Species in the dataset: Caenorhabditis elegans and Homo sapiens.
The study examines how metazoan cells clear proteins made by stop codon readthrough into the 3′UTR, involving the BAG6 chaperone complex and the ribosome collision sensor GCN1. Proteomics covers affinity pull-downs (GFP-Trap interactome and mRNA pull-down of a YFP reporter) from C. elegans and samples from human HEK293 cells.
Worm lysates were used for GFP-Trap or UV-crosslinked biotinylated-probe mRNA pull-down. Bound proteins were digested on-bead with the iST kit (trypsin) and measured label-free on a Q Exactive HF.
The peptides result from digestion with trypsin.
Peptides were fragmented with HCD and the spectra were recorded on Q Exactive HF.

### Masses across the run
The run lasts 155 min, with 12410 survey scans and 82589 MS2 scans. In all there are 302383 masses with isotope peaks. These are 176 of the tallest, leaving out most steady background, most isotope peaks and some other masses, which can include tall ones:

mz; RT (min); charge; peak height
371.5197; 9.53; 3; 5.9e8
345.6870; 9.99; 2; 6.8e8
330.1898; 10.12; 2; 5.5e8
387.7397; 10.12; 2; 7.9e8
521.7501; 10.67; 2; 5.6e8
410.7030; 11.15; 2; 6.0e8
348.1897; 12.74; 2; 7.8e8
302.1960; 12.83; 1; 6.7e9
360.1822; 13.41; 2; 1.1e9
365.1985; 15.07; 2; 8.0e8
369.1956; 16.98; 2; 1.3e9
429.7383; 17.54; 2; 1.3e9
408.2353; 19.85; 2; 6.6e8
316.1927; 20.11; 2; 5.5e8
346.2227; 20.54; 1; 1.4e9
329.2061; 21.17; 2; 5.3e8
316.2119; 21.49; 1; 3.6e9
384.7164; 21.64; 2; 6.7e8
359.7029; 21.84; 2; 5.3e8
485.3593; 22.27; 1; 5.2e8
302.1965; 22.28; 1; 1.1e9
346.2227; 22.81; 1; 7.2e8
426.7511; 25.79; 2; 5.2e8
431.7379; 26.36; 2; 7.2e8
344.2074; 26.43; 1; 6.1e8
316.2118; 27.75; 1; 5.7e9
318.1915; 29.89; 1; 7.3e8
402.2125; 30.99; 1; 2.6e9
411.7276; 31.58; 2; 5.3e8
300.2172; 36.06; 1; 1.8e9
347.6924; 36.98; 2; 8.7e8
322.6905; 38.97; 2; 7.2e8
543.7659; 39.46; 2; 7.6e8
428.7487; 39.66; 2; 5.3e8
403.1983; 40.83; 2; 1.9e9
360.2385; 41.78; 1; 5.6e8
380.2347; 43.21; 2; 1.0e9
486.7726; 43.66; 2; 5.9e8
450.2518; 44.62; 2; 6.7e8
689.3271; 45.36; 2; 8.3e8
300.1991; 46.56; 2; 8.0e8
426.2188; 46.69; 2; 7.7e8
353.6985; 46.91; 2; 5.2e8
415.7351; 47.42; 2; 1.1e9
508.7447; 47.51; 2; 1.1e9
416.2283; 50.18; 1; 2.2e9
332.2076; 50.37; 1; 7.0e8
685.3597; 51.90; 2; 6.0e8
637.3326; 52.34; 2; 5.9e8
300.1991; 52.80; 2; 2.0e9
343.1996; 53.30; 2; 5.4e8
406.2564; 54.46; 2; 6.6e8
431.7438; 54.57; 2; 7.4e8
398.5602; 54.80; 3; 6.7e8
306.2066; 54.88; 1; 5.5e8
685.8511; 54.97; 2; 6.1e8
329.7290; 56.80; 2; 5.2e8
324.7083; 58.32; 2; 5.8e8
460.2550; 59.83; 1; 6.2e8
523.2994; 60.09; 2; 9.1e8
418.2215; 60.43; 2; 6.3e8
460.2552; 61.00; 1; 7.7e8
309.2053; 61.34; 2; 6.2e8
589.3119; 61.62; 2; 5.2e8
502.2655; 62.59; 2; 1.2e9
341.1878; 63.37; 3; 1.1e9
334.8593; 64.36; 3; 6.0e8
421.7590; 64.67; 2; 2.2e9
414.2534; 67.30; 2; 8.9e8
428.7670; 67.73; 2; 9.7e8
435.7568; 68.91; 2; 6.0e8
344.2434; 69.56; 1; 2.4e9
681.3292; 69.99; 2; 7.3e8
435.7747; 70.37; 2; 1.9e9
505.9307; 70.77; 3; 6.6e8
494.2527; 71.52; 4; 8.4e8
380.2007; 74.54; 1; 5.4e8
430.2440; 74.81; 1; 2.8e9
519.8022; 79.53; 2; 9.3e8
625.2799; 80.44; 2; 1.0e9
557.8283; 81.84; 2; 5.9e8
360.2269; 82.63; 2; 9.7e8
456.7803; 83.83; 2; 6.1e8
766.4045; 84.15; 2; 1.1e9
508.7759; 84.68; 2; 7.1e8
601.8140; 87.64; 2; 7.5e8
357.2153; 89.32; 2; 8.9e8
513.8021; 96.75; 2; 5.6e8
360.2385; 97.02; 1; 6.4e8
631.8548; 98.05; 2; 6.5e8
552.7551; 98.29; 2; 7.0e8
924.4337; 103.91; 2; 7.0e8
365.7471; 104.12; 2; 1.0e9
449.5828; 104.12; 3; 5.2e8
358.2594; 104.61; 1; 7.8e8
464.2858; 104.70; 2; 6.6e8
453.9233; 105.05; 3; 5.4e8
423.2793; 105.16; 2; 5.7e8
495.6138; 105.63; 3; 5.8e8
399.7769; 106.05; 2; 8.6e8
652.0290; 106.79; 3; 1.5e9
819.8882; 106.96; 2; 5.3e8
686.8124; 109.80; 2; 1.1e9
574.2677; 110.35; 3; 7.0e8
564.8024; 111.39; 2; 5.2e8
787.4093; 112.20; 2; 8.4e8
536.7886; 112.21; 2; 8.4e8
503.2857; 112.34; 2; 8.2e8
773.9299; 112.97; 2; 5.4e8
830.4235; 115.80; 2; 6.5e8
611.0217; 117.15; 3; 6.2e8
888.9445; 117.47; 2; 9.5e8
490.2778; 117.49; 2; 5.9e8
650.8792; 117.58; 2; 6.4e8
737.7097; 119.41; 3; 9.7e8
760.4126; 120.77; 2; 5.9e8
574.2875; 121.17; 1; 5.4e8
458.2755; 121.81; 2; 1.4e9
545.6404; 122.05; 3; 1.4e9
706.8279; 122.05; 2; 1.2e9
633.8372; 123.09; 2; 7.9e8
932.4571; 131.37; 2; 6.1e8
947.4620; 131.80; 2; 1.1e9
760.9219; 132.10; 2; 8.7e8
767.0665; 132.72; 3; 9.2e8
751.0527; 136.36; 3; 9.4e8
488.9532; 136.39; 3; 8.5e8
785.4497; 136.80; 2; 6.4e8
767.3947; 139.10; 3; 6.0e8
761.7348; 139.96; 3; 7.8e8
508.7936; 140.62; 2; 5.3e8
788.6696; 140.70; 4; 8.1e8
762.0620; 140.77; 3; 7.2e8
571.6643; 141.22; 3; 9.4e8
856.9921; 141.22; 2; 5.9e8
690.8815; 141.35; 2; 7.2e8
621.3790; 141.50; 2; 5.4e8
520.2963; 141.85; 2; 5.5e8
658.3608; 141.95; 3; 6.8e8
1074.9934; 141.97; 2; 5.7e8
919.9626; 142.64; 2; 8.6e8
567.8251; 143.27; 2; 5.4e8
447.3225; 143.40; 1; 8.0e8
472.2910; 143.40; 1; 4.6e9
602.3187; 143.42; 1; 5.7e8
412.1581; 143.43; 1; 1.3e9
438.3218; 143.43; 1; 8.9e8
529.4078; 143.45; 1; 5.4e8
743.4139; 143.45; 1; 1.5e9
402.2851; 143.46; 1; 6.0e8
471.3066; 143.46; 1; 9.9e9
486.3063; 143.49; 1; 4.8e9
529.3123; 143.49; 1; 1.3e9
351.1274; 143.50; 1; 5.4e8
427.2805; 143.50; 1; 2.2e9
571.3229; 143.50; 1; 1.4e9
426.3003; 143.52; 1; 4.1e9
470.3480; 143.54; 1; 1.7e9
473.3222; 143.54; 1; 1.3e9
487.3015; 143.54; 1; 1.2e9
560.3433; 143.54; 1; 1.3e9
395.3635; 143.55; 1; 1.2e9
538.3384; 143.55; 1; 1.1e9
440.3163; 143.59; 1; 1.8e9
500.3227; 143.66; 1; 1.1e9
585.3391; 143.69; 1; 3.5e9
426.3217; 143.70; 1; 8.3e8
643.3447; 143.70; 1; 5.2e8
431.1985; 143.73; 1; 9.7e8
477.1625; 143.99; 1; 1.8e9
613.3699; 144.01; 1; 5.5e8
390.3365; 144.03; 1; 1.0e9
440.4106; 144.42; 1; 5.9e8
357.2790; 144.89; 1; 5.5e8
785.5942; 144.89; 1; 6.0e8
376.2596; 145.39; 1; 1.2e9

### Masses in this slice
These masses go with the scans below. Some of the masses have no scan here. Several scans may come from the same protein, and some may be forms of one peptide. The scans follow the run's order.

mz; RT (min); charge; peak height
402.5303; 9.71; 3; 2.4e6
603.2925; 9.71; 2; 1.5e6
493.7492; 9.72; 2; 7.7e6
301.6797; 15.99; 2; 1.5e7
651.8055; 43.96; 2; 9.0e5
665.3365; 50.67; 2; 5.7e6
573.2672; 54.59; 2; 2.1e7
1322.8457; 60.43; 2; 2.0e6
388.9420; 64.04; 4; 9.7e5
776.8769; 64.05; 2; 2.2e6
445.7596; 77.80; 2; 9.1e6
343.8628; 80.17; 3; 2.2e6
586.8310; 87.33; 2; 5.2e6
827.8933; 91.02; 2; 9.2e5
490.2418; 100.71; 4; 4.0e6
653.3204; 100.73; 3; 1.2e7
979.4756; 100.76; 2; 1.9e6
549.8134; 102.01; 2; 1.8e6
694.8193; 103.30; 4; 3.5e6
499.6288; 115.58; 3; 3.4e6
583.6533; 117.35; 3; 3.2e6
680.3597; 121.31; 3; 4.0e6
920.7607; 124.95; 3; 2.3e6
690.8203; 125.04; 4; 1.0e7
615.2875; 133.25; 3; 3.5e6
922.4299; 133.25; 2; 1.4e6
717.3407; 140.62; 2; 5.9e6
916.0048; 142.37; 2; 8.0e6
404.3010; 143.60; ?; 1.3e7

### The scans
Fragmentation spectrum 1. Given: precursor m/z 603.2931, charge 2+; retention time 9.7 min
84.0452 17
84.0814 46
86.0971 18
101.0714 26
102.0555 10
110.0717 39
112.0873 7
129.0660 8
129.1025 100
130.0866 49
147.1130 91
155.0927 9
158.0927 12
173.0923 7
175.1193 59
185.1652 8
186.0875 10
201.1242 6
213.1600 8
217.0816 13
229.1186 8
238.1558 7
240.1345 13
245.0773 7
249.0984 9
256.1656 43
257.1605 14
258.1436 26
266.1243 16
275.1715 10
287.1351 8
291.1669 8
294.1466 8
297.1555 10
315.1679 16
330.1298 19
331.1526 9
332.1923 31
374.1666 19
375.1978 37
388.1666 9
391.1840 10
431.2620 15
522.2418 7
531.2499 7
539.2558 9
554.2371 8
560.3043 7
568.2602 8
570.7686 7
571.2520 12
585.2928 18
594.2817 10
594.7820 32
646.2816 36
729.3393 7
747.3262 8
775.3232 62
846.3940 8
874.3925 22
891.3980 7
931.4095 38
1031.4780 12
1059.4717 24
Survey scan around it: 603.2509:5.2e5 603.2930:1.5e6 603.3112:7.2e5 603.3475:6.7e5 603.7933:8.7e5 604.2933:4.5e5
Peak annotations: y1 147.11, y2 275.17, y3 332.19, y4 431.26, y5 560.30, y8 891.40, b5 531.25, b6 646.28, b7 775.32, b7²⁺ 388.17, b8 874.39, b9 931.41, b10 1059.47, y1-H2O 129.10, y1-NH3 130.09, y2-H2O 257.16, y2-NH3 258.14, y3-NH3 315.17, a7 747.33, a8 846.39, a10 1031.48, precursor-H2O²⁺ 594.28, precursor-NH3²⁺ 594.78, E-H2O immonium 84.05, K-NH3 immonium 84.08, Q immonium 101.07, E immonium 102.06, R-NH3 immonium 112.09
Best hit: ASRSEDEVGQK - 0.99

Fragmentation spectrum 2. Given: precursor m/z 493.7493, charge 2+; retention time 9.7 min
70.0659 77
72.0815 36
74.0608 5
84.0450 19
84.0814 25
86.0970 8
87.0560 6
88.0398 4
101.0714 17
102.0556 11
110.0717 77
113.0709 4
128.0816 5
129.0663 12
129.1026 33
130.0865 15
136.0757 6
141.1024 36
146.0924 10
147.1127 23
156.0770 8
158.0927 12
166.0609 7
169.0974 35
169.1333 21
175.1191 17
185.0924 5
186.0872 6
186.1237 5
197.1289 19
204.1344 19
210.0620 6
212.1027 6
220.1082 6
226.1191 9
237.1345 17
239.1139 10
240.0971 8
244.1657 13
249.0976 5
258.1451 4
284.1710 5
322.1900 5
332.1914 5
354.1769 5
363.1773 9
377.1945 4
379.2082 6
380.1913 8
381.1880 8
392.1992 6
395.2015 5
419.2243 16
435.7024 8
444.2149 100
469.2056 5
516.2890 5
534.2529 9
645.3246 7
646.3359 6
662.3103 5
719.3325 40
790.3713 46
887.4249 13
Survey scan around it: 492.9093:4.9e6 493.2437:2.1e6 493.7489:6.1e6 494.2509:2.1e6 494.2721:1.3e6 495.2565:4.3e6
Peak annotations: y1 147.11, y2 204.13, y3 332.19, y4 419.22, y5 534.25, y6 662.31, y7 719.33, y8 790.37, y9 887.42, y9²⁺ 444.21, b2 197.13, y1-H2O 129.10, y1-NH3 130.09, y2-H2O 186.12, y9-NH3²⁺ 435.70, a2 169.13, internal AG 129.07, internal PA-CO 141.10, internal GQ-CO 158.09, internal PA 169.10, internal GQ 186.09, internal PAG 226.12, internal PAGQ 354.18, internal PAGQD 469.21, P immonium 70.07, V immonium 72.08, Q-NH3 immonium 84.05, K-NH3 immonium 84.08, D immonium 88.04, Q immonium 101.07
Best hit: VPAGQDSQGK - 0.99

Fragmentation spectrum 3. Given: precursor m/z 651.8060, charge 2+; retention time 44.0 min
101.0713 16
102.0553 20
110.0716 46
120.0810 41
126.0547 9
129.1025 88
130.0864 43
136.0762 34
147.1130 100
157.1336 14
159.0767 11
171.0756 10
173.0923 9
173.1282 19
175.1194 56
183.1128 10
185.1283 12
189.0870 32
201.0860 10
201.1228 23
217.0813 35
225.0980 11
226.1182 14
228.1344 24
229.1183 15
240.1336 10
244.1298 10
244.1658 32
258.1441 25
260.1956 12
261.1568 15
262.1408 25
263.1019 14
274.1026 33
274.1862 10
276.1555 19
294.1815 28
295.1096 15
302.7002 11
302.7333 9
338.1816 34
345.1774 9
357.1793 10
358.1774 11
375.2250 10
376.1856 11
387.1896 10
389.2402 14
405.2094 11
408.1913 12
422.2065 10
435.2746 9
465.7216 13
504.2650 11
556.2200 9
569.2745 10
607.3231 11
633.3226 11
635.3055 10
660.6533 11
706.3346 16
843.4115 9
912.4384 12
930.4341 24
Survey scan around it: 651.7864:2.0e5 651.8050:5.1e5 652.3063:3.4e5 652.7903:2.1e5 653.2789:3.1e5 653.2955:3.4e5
Peak annotations: y1 147.11, y2 262.14, y3 375.23, y4 504.27, y5 635.31, y6 706.33, y7 843.41, y7²⁺ 422.21, y8 930.43, y8²⁺ 465.72, b2 217.08, b3 274.10, y1-H2O 129.10, y1-NH3 130.09, y2-H2O 244.13, y8-H2O 912.44, a2 189.09, E immonium 102.06, H immonium 110.07
Best hit: SEGVSHAMELDK - 0.99

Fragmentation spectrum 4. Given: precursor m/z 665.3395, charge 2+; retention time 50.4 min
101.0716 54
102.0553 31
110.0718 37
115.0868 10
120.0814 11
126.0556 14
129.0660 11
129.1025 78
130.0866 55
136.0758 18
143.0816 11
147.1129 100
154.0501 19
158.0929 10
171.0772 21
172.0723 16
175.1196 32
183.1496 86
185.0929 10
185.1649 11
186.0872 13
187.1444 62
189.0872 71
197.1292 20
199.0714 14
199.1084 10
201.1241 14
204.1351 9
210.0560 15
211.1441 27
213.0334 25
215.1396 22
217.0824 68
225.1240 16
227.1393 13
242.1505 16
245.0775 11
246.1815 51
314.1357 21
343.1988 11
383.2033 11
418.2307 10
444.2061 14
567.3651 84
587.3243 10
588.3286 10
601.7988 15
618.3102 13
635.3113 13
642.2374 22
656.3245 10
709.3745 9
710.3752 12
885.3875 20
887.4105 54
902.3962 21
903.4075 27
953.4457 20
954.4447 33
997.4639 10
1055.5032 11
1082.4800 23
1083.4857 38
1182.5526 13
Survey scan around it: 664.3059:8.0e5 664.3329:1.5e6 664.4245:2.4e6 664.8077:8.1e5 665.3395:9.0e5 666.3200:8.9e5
Peak annotations: none
Best hit: not identified

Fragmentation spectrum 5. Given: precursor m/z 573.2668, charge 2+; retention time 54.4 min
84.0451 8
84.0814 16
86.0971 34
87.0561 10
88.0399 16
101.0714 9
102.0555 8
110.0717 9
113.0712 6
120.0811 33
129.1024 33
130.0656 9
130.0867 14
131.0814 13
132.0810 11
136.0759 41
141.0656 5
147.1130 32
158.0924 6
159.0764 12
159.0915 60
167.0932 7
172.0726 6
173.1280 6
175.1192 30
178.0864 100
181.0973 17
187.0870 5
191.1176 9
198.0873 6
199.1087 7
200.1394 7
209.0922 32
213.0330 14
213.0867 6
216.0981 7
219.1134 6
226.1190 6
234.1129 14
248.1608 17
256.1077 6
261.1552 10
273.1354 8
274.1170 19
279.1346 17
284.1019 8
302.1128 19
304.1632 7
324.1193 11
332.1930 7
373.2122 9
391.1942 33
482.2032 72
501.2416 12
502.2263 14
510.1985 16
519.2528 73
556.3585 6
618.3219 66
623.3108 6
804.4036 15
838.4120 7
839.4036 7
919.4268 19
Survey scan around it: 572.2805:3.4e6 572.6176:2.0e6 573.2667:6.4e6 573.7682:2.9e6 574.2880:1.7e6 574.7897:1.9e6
Peak annotations: y1 175.12, y2 304.16, y3 391.19, y4 519.25, y5 618.32, y6 804.40, y7 919.43, y1-NH3 158.09, y4-H2O 501.24, y4-NH3 502.23, b2-H2O 209.09, b3-H2O 324.12, b4-H2O 510.20, a1 102.06, a2 199.11, E-H2O immonium 84.05, D immonium 88.04, Q immonium 101.07, W immonium 159.09
Best hit: EPDWVQSER - 0.99

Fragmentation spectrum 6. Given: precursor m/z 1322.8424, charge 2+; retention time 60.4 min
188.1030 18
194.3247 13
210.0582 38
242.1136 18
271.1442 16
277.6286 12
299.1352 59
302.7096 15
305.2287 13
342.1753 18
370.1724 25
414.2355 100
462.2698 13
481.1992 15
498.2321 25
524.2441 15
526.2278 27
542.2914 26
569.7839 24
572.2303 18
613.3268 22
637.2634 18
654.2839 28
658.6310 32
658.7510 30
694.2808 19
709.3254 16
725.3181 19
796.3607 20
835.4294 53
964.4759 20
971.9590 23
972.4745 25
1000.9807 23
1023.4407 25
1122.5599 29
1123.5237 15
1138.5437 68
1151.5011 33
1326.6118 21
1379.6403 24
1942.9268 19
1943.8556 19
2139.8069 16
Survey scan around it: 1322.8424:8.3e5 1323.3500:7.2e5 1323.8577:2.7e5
Peak annotations: none
Best hit: unidentified

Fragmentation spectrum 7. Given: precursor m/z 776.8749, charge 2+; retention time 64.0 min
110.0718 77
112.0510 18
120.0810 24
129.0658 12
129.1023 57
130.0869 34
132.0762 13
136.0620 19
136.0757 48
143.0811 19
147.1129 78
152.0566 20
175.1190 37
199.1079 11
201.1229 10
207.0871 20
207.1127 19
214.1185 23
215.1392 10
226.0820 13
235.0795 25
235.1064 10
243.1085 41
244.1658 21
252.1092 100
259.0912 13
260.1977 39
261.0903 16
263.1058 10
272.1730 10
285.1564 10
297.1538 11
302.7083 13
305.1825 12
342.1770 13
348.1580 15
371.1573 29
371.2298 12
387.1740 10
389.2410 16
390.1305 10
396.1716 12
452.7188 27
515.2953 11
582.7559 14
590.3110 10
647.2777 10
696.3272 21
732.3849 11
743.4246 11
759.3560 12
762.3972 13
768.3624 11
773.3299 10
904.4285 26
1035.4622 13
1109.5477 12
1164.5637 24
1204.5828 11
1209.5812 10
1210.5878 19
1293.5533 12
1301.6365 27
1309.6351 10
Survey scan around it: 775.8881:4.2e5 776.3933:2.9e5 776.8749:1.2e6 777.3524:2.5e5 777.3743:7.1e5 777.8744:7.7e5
Peak annotations: y1 147.11, y2 260.20, y3 389.24, y6 762.40, y10 1164.56, y11 1301.64, b2 252.11, b7²⁺ 396.17, b8 904.43, b8²⁺ 452.72, b9 1035.46, b10²⁺ 582.76, b11 1293.55, b11²⁺ 647.28, y1-H2O 129.10, y1-NH3 130.09, y3-H2O 371.23, b2-NH3 235.08, b3-H2O 371.16, b7-H2O 773.33, b7-H2O²⁺ 387.17, precursor-NH3²⁺ 768.36, internal EE 259.09, internal ME 261.09, internal MEE 390.13, H immonium 110.07
Best hit: HNHTDSVLMEEIK - 0.99

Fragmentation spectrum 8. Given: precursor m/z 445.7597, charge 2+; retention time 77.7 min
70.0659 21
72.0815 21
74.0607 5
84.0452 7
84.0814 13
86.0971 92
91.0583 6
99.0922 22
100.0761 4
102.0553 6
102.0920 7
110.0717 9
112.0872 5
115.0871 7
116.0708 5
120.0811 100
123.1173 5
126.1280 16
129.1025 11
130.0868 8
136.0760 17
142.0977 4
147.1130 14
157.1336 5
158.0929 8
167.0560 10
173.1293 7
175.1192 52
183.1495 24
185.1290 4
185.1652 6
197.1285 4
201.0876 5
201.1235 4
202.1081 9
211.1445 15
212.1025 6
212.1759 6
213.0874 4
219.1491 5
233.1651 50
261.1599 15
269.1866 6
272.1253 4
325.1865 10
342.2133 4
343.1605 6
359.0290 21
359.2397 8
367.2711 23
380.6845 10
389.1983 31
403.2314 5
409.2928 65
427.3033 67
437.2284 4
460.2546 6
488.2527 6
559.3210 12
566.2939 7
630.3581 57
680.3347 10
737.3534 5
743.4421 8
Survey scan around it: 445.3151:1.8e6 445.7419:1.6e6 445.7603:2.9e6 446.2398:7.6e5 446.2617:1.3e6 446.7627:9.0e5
Peak annotations: y1 175.12, y3 359.24, y5 559.32, y6 630.36, y7 743.44, b2 261.16, b4 403.23, y1-NH3 158.09, y3-NH3 342.21, a2 233.17, internal LA-CO 157.13, internal LA 185.13, internal AE 201.09, internal AAE 272.13, internal AAEA 343.16, E-H2O immonium 84.05, L/I immonium 86.10, E immonium 102.06, R-NH3 immonium 112.09, F immonium 120.08
Best hit: FLAAEAIR - 0.85

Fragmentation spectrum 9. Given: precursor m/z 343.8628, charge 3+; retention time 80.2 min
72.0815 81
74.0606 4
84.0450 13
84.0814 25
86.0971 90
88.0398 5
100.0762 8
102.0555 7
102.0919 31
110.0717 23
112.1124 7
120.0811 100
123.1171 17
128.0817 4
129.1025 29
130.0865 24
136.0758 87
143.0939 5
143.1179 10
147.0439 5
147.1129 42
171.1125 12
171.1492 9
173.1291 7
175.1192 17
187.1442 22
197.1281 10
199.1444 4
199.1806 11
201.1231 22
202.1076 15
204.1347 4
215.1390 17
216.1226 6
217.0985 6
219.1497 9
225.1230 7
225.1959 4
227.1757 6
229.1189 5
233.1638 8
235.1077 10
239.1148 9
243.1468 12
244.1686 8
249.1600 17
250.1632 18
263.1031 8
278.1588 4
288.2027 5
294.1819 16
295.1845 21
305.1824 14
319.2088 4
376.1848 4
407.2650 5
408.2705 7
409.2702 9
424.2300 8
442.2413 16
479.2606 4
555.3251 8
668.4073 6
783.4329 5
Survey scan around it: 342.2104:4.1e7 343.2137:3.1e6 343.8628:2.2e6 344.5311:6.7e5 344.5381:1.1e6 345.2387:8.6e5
Peak annotations: y1 147.11, y1²⁺ 74.06, y2 204.13, y3 305.18, y4 442.24, y5 555.33, y6 668.41, y7 783.43, y1-H2O 129.10, y1-NH3 130.09, y4-H2O 424.23, a2 219.15, internal LI-CO 199.18, internal DL-CO 201.12, internal LI 227.18, internal DL 229.12, internal FD-CO 235.11, internal HT 239.11, internal FD 263.10, internal FDL 376.18, internal DLIH 479.26, V immonium 72.08, K-NH3 immonium 84.08, L/I immonium 86.10, D immonium 88.04, H immonium 110.07, F immonium 120.08
Best hit: VFDLIHTGK - 0.99

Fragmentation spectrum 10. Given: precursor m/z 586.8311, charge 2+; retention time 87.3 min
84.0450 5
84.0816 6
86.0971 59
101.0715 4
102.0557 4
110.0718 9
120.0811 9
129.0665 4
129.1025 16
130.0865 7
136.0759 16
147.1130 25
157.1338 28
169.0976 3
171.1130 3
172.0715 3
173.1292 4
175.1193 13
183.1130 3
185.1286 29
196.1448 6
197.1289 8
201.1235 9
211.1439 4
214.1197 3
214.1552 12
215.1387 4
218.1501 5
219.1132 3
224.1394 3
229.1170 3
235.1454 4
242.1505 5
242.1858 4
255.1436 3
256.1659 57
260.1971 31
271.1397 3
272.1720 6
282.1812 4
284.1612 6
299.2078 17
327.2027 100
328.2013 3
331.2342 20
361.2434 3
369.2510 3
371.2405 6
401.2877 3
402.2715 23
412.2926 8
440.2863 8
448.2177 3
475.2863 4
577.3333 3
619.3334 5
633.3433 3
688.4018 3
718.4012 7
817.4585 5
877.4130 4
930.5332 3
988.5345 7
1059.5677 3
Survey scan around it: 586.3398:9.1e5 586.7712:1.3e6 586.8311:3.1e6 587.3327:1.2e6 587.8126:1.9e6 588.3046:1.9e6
Peak annotations: y1 147.11, y2 260.20, y3 361.24, y5 619.33, y6 718.40, y7 817.46, y9 988.53, y10 1059.57, b2 185.13, b3 242.15, y1-H2O 129.10, y1-NH3 130.09, y2-H2O 242.19, b3-H2O 224.14, a2 157.13, a3 214.16, internal GNV 271.14, E-H2O immonium 84.05, K-NH3 immonium 84.08, L/I immonium 86.10, E immonium 102.06
Best hit: LAGNVVEETLK - 0.99

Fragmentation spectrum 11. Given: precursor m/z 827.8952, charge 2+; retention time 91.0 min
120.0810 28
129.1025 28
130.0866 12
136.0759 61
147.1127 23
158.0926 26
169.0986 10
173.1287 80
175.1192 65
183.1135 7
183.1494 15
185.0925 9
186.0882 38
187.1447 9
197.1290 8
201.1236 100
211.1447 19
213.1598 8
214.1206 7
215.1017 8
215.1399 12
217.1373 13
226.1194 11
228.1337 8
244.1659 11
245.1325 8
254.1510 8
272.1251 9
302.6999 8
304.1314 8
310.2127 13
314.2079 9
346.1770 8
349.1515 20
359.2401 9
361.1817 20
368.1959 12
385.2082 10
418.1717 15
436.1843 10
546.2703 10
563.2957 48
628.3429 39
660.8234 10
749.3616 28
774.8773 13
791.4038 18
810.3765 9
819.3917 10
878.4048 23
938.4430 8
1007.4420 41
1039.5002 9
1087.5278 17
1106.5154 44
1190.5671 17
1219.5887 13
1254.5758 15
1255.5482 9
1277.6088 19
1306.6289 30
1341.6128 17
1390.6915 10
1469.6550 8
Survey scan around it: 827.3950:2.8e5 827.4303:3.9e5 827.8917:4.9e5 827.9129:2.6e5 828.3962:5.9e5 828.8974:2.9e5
Peak annotations: y1 175.12, y4 563.30, y6 749.36, y7 878.40, y8 1007.44, y9 1106.52, y10 1219.59, y11 1306.63, b2 186.09, b3 349.15, b4 436.18, y4-NH3 546.27, b4-H2O 418.17, a2 158.09, Y immonium 136.08
Best hit: NAYSLVEEGEPQYR - 0.99

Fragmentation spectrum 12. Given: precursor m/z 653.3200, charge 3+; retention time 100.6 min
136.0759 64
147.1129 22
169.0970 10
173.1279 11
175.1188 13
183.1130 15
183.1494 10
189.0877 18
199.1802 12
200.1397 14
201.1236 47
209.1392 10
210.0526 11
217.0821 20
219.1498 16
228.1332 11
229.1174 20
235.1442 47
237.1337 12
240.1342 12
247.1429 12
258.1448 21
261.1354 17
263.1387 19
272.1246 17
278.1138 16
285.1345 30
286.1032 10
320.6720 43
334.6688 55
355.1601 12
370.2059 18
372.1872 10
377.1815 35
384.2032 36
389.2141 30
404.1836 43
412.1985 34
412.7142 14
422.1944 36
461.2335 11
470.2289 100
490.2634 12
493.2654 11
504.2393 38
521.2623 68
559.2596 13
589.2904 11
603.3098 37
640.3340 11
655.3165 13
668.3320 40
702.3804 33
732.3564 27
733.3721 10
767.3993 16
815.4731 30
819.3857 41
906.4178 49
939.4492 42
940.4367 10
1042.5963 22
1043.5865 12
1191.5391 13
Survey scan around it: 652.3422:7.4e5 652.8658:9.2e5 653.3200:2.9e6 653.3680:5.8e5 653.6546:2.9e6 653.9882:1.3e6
Peak annotations: y1 147.11, y3 389.21, y4 504.24, y5 603.31, y6 732.36, y7 819.39, y8 906.42, y11 1191.54, b2 285.13, b3 422.19, b4 521.26, b4²⁺ 261.14, b5 668.33, b5²⁺ 334.67, b6 767.40, b6²⁺ 384.20, b7²⁺ 412.71, b8 939.45, b8²⁺ 470.23, y2-NH3 258.14, y3-NH3 372.19, y10-NH3²⁺ 559.26, b3-H2O 404.18, a4 493.27, a5 640.33, internal LS-CO 173.13, internal LS-H2O 183.11, internal SE-CO 189.09, internal LS 201.12, internal HV-CO 209.14, internal SE 217.08, internal VF-CO 219.15, internal DL 229.12, internal HV 237.13, internal VF 247.14, internal VGD 272.12
Best hit: HFHVFVGDLSSEVDNQK - 0.99

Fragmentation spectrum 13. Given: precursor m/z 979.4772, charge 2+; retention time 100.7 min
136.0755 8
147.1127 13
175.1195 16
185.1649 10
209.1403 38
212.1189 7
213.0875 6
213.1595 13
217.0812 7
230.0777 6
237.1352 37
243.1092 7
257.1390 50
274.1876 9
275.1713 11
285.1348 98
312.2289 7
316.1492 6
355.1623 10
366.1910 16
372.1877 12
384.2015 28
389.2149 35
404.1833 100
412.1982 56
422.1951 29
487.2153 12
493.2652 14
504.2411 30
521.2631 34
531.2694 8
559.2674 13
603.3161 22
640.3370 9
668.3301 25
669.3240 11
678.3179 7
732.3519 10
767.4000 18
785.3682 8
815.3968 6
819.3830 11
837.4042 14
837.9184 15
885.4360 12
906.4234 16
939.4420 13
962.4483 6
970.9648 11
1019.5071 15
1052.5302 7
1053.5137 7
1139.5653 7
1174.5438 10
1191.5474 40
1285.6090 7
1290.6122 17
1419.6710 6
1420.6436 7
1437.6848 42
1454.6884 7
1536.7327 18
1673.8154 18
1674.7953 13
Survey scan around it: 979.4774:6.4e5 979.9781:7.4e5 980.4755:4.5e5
The same neutral mass as scan 12, at another charge and at about the same time. Shared peaks include that scan's y1, y3, y4, y5, y6, y7, y8 and y11.
Peak annotations: y1 147.11, y2 275.17, y3 389.21, y4 504.24, y5 603.32, y6 732.35, y7 819.38, y8 906.42, y9 1019.51, y11 1191.55, y12 1290.61, y13 1437.68, y14 1536.73, y15 1673.82, y15²⁺ 837.40, b2 285.13, b3 422.20, b4 521.26, b5 668.33, b6 767.40, b8 939.44, b9 1052.53, b10 1139.57, b12²⁺ 678.32, b13 1454.69, b14²⁺ 785.37, y3-NH3 372.19, y4-NH3 487.22, y13-H2O 1419.67, y13-NH3 1420.64, b3-H2O 404.18, b12-H2O²⁺ 669.32, a2 257.14, a4 493.27, a5 640.34, precursor-NH3²⁺ 970.96, internal HV-CO 209.14, internal SE 217.08, internal DN 230.08, internal HV 237.14, internal NQ 243.11, internal DLS 316.15, internal FHV 384.20, internal FHVF 531.27
Best hit: HFHVFVGDLSSEVDNQK - 0.99

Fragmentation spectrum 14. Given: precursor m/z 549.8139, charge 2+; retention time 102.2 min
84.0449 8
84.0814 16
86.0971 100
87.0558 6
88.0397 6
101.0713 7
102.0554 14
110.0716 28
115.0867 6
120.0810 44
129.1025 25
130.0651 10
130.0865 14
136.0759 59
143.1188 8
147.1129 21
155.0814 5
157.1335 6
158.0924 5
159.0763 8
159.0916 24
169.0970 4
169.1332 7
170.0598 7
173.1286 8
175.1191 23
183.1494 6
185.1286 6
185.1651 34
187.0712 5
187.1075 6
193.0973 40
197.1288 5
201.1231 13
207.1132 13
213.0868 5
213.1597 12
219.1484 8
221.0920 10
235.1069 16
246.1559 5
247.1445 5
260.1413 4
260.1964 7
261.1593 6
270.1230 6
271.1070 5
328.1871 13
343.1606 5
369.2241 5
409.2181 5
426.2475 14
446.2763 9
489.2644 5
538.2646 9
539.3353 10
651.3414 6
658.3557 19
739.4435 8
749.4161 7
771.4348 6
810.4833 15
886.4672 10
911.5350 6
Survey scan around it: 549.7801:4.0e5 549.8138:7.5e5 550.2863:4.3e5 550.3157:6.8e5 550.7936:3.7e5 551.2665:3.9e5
Peak annotations: y1 175.12, y4 446.28, y6 658.36, y7 771.43, y8 886.47, b2 213.16, b3 328.19, y1-NH3 158.09, a2 185.17, L/I immonium 86.10, D immonium 88.04
Best hit: LVDLPDSALR - 0.99

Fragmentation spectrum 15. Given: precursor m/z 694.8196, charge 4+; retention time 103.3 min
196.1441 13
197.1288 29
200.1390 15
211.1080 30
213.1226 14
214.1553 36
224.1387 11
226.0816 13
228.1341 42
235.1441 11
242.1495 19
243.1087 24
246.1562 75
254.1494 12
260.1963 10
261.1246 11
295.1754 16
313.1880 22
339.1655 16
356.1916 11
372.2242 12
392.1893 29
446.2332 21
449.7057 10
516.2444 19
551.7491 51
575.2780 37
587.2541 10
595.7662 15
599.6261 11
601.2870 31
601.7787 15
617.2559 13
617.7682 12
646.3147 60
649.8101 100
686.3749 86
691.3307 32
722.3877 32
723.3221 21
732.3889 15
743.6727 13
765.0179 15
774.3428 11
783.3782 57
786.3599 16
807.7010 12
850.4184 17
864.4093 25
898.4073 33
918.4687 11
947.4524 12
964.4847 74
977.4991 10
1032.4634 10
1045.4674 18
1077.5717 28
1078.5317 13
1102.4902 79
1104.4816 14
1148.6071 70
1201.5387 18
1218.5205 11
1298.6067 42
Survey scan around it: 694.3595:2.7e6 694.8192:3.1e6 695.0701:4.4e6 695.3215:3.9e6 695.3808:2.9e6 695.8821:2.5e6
Peak annotations: y2 246.16, y4 446.23, y5 575.28, y6 646.31, y7 783.38, y7²⁺ 392.19, y8 898.41, y8²⁺ 449.71, y9 1045.47, y10 1102.49, y10²⁺ 551.75, y11 1201.54, y11²⁺ 601.29, y12 1298.61, y12²⁺ 649.81, y13²⁺ 723.32, y20³⁺ 807.70, b2 228.13, b3 356.19, b9 1218.52, y13-CH4SO²⁺ 691.33, y15-NH3²⁺ 864.41, b2-NH3 211.11, b3-NH3 339.17, a2 200.14, internal PV 197.13, internal NQ 243.11, internal PVG 254.15, internal IM(+15.99) 261.12, internal PVGFD 516.24
Best hit: LNQEEM(+15.99)RDWIM(+15.99)PVGFDHAEAEAR - 0.99

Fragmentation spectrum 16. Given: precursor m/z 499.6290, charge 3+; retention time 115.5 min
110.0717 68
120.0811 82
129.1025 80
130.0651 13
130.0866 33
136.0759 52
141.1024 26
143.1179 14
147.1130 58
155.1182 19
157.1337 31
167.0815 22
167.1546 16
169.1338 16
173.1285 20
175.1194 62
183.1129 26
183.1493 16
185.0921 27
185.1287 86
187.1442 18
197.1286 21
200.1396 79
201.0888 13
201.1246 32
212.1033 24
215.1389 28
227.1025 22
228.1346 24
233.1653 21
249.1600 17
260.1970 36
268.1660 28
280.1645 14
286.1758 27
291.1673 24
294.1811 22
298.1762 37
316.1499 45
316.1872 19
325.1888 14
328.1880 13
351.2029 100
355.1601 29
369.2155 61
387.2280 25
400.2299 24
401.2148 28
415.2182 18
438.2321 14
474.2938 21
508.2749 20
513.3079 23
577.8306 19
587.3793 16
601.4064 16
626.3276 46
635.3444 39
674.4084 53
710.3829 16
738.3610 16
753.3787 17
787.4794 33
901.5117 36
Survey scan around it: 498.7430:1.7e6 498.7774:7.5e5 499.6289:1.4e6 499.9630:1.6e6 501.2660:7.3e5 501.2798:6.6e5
Peak annotations: y1 147.11, y2 260.20, y4 474.29, y5 587.38, y6 674.41, b2 228.13, b6 710.38, y1-H2O 129.10, y1-NH3 130.09, a2 200.14
Best hit: NLKPEQISLDVLK - 0.98

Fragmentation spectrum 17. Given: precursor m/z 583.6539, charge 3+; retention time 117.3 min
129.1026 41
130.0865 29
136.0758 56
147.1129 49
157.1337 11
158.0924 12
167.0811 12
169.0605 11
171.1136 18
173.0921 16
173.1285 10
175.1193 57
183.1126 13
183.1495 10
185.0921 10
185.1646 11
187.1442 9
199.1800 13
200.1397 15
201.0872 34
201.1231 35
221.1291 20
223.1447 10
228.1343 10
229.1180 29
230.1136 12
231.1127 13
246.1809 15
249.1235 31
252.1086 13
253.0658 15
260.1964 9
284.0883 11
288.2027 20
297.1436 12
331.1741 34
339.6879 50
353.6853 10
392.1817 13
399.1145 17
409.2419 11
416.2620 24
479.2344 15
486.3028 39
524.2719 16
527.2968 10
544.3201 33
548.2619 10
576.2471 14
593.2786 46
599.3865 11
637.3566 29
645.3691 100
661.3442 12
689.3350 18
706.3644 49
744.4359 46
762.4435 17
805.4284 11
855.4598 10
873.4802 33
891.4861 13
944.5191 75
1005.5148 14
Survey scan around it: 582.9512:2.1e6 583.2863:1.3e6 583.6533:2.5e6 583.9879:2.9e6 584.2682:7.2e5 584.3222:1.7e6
Peak annotations: y1 175.12, y2 288.20, y3 416.26, y4 544.32, y5 645.37, y6 744.44, y7 873.48, y8 944.52, b2 228.13, b4 479.23, b5 593.28, b5²⁺ 297.14, b6 706.36, b6²⁺ 353.69, b7 805.43, b9 1005.51, y1-NH3 158.09, y4-NH3 527.30, b5-NH3 576.25, b6-NH3 689.34, a2 200.14, internal VA 171.11, internal AE-CO 173.09, internal VT-CO 173.13, internal VT-H2O 183.11, internal AE 201.09, internal VT 201.12, internal EV 229.12, internal TQ 230.11, internal NH 252.11
Best hit: LNHNNLVAEVTQQLR - 0.99

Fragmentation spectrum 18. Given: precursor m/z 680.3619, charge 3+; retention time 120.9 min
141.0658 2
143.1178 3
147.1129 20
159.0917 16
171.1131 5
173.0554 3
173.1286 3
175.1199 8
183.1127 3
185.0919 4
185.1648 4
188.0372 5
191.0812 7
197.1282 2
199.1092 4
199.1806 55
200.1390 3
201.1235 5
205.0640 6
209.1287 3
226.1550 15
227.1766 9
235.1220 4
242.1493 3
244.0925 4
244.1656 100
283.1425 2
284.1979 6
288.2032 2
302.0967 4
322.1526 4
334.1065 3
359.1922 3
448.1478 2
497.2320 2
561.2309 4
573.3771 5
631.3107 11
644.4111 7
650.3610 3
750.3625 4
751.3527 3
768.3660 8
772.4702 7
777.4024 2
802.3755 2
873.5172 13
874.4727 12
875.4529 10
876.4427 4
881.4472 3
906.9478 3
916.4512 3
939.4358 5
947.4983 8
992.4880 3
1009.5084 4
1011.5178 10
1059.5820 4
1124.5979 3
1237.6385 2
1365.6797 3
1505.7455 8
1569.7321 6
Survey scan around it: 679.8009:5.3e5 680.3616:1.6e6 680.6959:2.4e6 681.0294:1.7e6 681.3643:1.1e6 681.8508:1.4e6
Peak annotations: y1 147.11, y2 244.17, y3 359.19, y7 777.40, y8 874.47, y9 1011.52, y10 1124.60, y16²⁺ 906.95, b2 227.18, b3 284.20, y2-H2O 226.16, a2 199.18, internal IG-CO 143.12, internal IG 171.11, internal PT 199.11, internal GM(+15.99) 205.06, internal IQ 242.15, internal EN 244.09, internal GM(+15.99)E 334.11, internal GM(+15.99)EN 448.15, internal PTAFVD 631.31
Best hit: IIGM(+15.99)ENIQIHPTAFVDPK - 0.99

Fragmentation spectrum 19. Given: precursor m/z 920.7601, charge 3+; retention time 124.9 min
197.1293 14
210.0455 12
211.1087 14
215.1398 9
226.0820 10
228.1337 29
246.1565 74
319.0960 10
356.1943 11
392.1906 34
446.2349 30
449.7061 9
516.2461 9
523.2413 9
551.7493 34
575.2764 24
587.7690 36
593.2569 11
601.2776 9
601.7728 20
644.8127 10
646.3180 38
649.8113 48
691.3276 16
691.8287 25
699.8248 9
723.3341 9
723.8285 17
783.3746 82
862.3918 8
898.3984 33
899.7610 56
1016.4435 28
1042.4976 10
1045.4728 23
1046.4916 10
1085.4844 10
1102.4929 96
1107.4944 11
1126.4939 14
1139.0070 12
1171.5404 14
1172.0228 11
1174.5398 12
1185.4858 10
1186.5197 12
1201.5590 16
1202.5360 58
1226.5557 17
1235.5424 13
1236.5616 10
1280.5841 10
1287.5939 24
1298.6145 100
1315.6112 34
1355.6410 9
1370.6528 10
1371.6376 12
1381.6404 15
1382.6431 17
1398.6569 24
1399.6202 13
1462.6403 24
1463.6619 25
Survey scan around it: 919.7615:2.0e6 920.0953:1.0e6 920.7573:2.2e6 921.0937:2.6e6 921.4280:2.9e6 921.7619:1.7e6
Compared with scan 15, the neutral mass is about 15.99 Da lighter. Recurring here: scan 15's y9, y10, y10²⁺, y11, y11²⁺, y12, y12²⁺ and y13²⁺. Moved by the same mass: that scan's b9 to 1202.54.
Peak annotations: y2 246.16, y4 446.23, y5 575.28, y6 646.32, y7 783.37, y7²⁺ 392.19, y8 898.40, y8²⁺ 449.71, y9 1045.47, y9²⁺ 523.24, y10 1102.49, y10²⁺ 551.75, y11 1201.56, y11²⁺ 601.28, y12 1298.61, y12²⁺ 649.81, y13²⁺ 723.33, b2 228.13, b3 356.19, b8 1016.44, b9 1202.54, b9²⁺ 601.77, b10 1315.61, b11 1462.64, y10-NH3 1085.48, y12-H2O 1280.58, y13-CH4SO²⁺ 691.33, b2-NH3 211.11, b9-NH3 1185.49, b9-NH3²⁺ 593.26, b11-CH4SO 1398.66, a9 1174.54, internal PV 197.13, internal PVGFD 516.25, y13-CH4SO²⁺ M+1 691.83
Best hit: LNQEEMRDWIM(+15.99)PVGFDHAEAEAR - 0.99

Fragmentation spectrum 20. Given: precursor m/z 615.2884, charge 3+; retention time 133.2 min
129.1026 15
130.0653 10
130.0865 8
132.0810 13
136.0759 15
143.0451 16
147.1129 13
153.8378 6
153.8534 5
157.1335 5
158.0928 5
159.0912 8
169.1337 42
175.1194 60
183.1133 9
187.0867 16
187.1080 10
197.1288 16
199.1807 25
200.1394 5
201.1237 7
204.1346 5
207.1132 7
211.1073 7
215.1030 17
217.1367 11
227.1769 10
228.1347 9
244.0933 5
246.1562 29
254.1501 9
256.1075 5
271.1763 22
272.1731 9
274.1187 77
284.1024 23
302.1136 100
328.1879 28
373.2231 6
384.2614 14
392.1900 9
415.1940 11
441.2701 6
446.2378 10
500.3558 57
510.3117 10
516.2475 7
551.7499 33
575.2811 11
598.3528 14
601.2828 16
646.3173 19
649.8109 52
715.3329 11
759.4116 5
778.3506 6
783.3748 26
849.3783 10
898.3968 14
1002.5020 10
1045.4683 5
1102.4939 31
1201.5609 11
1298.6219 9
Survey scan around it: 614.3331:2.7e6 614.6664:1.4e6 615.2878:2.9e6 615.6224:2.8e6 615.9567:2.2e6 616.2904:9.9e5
Compared with scan 19, this peptide measures about 916.42 Da lighter. The peaks in common include scan 19's y8, y9, y10, y10²⁺, y11, y11²⁺, y12 and y12²⁺.
Peak annotations: y1 175.12, y2 246.16, y4 446.24, y5 575.28, y6 646.32, y7 783.37, y7²⁺ 392.19, y8 898.40, y9 1045.47, y10 1102.49, y10²⁺ 551.75, y11 1201.56, y11²⁺ 601.28, y12 1298.62, y12²⁺ 649.81, y13²⁺ 715.33, b2 302.11, b3 415.19, y1-NH3 158.09, b2-H2O 284.10, a2 274.12, internal PV-CO 169.13, internal PV 197.13, internal PVG 254.15, internal PVGFD 516.25, W immonium 159.09
Best hit: DWIMPVGFDHAEAEAR - 0.99

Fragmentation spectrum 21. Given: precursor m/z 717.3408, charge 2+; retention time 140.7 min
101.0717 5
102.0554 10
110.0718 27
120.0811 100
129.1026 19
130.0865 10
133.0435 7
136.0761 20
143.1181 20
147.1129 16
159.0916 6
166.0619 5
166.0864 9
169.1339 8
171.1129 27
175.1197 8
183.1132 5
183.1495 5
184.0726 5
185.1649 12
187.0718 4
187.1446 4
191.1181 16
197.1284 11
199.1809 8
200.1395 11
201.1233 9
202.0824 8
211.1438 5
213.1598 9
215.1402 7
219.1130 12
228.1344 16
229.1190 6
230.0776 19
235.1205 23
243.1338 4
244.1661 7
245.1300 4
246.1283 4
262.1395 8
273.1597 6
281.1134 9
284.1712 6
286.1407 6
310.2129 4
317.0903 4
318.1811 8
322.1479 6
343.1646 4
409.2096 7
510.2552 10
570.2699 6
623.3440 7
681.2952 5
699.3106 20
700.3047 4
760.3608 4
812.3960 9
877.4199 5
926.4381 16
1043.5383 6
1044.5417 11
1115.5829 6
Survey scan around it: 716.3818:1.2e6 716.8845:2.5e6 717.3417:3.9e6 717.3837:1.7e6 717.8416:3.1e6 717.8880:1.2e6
Peak annotations: y1 166.09, y2 281.11, b2 235.12, b3 322.15, b5 570.27, b6 699.31, b7 812.40, b8 926.44, b6-H2O 681.30, internal IND 343.16, E immonium 102.06, H immonium 110.07, F immonium 120.08
Best hit: PHSTFEININDF - 0.99

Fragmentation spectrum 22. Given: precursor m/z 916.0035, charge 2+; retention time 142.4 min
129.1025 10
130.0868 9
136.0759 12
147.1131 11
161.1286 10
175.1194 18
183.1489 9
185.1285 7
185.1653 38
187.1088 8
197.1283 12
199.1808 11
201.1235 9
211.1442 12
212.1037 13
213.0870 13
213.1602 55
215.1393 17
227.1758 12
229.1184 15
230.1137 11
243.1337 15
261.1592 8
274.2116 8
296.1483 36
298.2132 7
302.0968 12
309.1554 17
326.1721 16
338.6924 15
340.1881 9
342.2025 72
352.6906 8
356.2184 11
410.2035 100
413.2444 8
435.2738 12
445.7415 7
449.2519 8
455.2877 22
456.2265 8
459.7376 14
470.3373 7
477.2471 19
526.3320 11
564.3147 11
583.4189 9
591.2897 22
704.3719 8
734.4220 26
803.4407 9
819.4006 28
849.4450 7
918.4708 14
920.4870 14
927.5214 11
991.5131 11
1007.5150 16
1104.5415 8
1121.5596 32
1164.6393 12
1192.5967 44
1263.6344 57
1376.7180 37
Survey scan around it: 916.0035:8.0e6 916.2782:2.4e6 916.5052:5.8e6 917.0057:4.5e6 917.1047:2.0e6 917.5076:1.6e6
Peak annotations: y1 175.12, y3 435.27, y4 564.31, y6 734.42, y7 849.45, y8 920.49, y9 1007.52, y10 1121.56, y11 1192.60, y12 1263.63, y13 1376.72, b2 213.16, b3 342.20, b4 455.29, y10-NH3 1104.54, a2 185.17, internal LA 185.13, internal IL-CO 199.18, internal VE-CO 201.12, internal EI-CO 215.14, internal IL 227.18, internal VE 229.12, internal EI 243.13, internal FL 261.16, internal ILA 298.21, internal EIL 356.22
Best hit: LVEILAANSADAVEFLR - 0.99

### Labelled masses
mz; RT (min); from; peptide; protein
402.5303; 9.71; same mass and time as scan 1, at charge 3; ASRSEDEVGQK; F54A3.5
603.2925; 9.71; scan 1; ASRSEDEVGQK; F54A3.5
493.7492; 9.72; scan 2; VPAGQDSQGK; F54A3.5
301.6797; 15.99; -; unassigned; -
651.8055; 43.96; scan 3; SEGVSHAMELDK; unc-132
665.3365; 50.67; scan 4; unassigned; -
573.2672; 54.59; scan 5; EPDWVQSER; calu-1
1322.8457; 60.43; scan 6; unassigned; -
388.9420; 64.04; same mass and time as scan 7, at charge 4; HNHTDSVLMEEIK; rpn-2
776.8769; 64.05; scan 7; HNHTDSVLMEEIK; rpn-2
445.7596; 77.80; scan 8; FLAAEAIR; fumarate reductase (NADH) (Q09567)
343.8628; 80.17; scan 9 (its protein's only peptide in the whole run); VFDLIHTGK; ATP-dependent RNA helicase DDX1 (Q9N341) (rests on one peptide)
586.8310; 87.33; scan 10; LAGNVVEETLK; C44H4.4
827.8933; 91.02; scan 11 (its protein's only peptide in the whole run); NAYSLVEEGEPQYR; ipp-5 (rests on one peptide)
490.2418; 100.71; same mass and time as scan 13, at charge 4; HFHVFVGDLSSEVDNQK; tiar-1
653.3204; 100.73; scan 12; HFHVFVGDLSSEVDNQK; tiar-1
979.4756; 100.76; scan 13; HFHVFVGDLSSEVDNQK; tiar-1
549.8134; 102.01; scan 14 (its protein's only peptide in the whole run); LVDLPDSALR; trcs-2 (rests on one peptide)
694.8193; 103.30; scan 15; LNQEEM(+15.99)RDWIM(+15.99)PVGFDHAEAEAR; calu-1
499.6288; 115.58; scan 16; NLKPEQISLDVLK; C44H4.4
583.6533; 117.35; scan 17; LNHNNLVAEVTQQLR; cul-3
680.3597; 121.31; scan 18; IIGM(+15.99)ENIQIHPTAFVDPK; fumarate reductase (NADH) (Q09567)
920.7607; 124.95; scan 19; LNQEEMRDWIM(+15.99)PVGFDHAEAEAR; calu-1
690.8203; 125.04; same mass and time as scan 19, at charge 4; LNQEEMRDWIM(+15.99)PVGFDHAEAEAR; calu-1
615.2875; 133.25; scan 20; DWIMPVGFDHAEAEAR; calu-1
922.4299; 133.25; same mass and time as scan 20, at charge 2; DWIMPVGFDHAEAEAR; calu-1
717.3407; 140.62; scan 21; PHSTFEININDF; rpn-2
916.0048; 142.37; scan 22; LVEILAANSADAVEFLR; fumarate reductase (NADH) (Q09567)
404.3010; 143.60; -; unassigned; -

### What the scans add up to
- Scans 1 and 2: 2 peptides of MICOS complex subunit Mic10 (F54A3.5, Q9N4K0). These scans cover residues 10-20 and 84-93 of its 105 residues.
- Scans 5, 15, 19 and 20: 3 peptides of Reticulocalbin-3 (calu-1, G5EBH7). These scans cover residues 223-231 and 246-268 of its 314 residues.
- Scans 7 and 21: 2 peptides of 26S proteasome non-ATPase regulatory subunit 1 (rpn-2, Q18115). These scans cover residues 322-334 and 954-965 of its 965 residues.
- Scans 8, 18 and 22: 3 peptides of fumarate reductase (NADH) (CELE_F48E8.3, Q09567). These scans cover residues 90-106, 249-266 and 274-281 of its 493 residues.
- Scans 10 and 16: 2 peptides of Chorein N-terminal domain-containing protein (C44H4.4, G5EE16). These scans cover residues 19-31 and 858-868 of its 996 residues.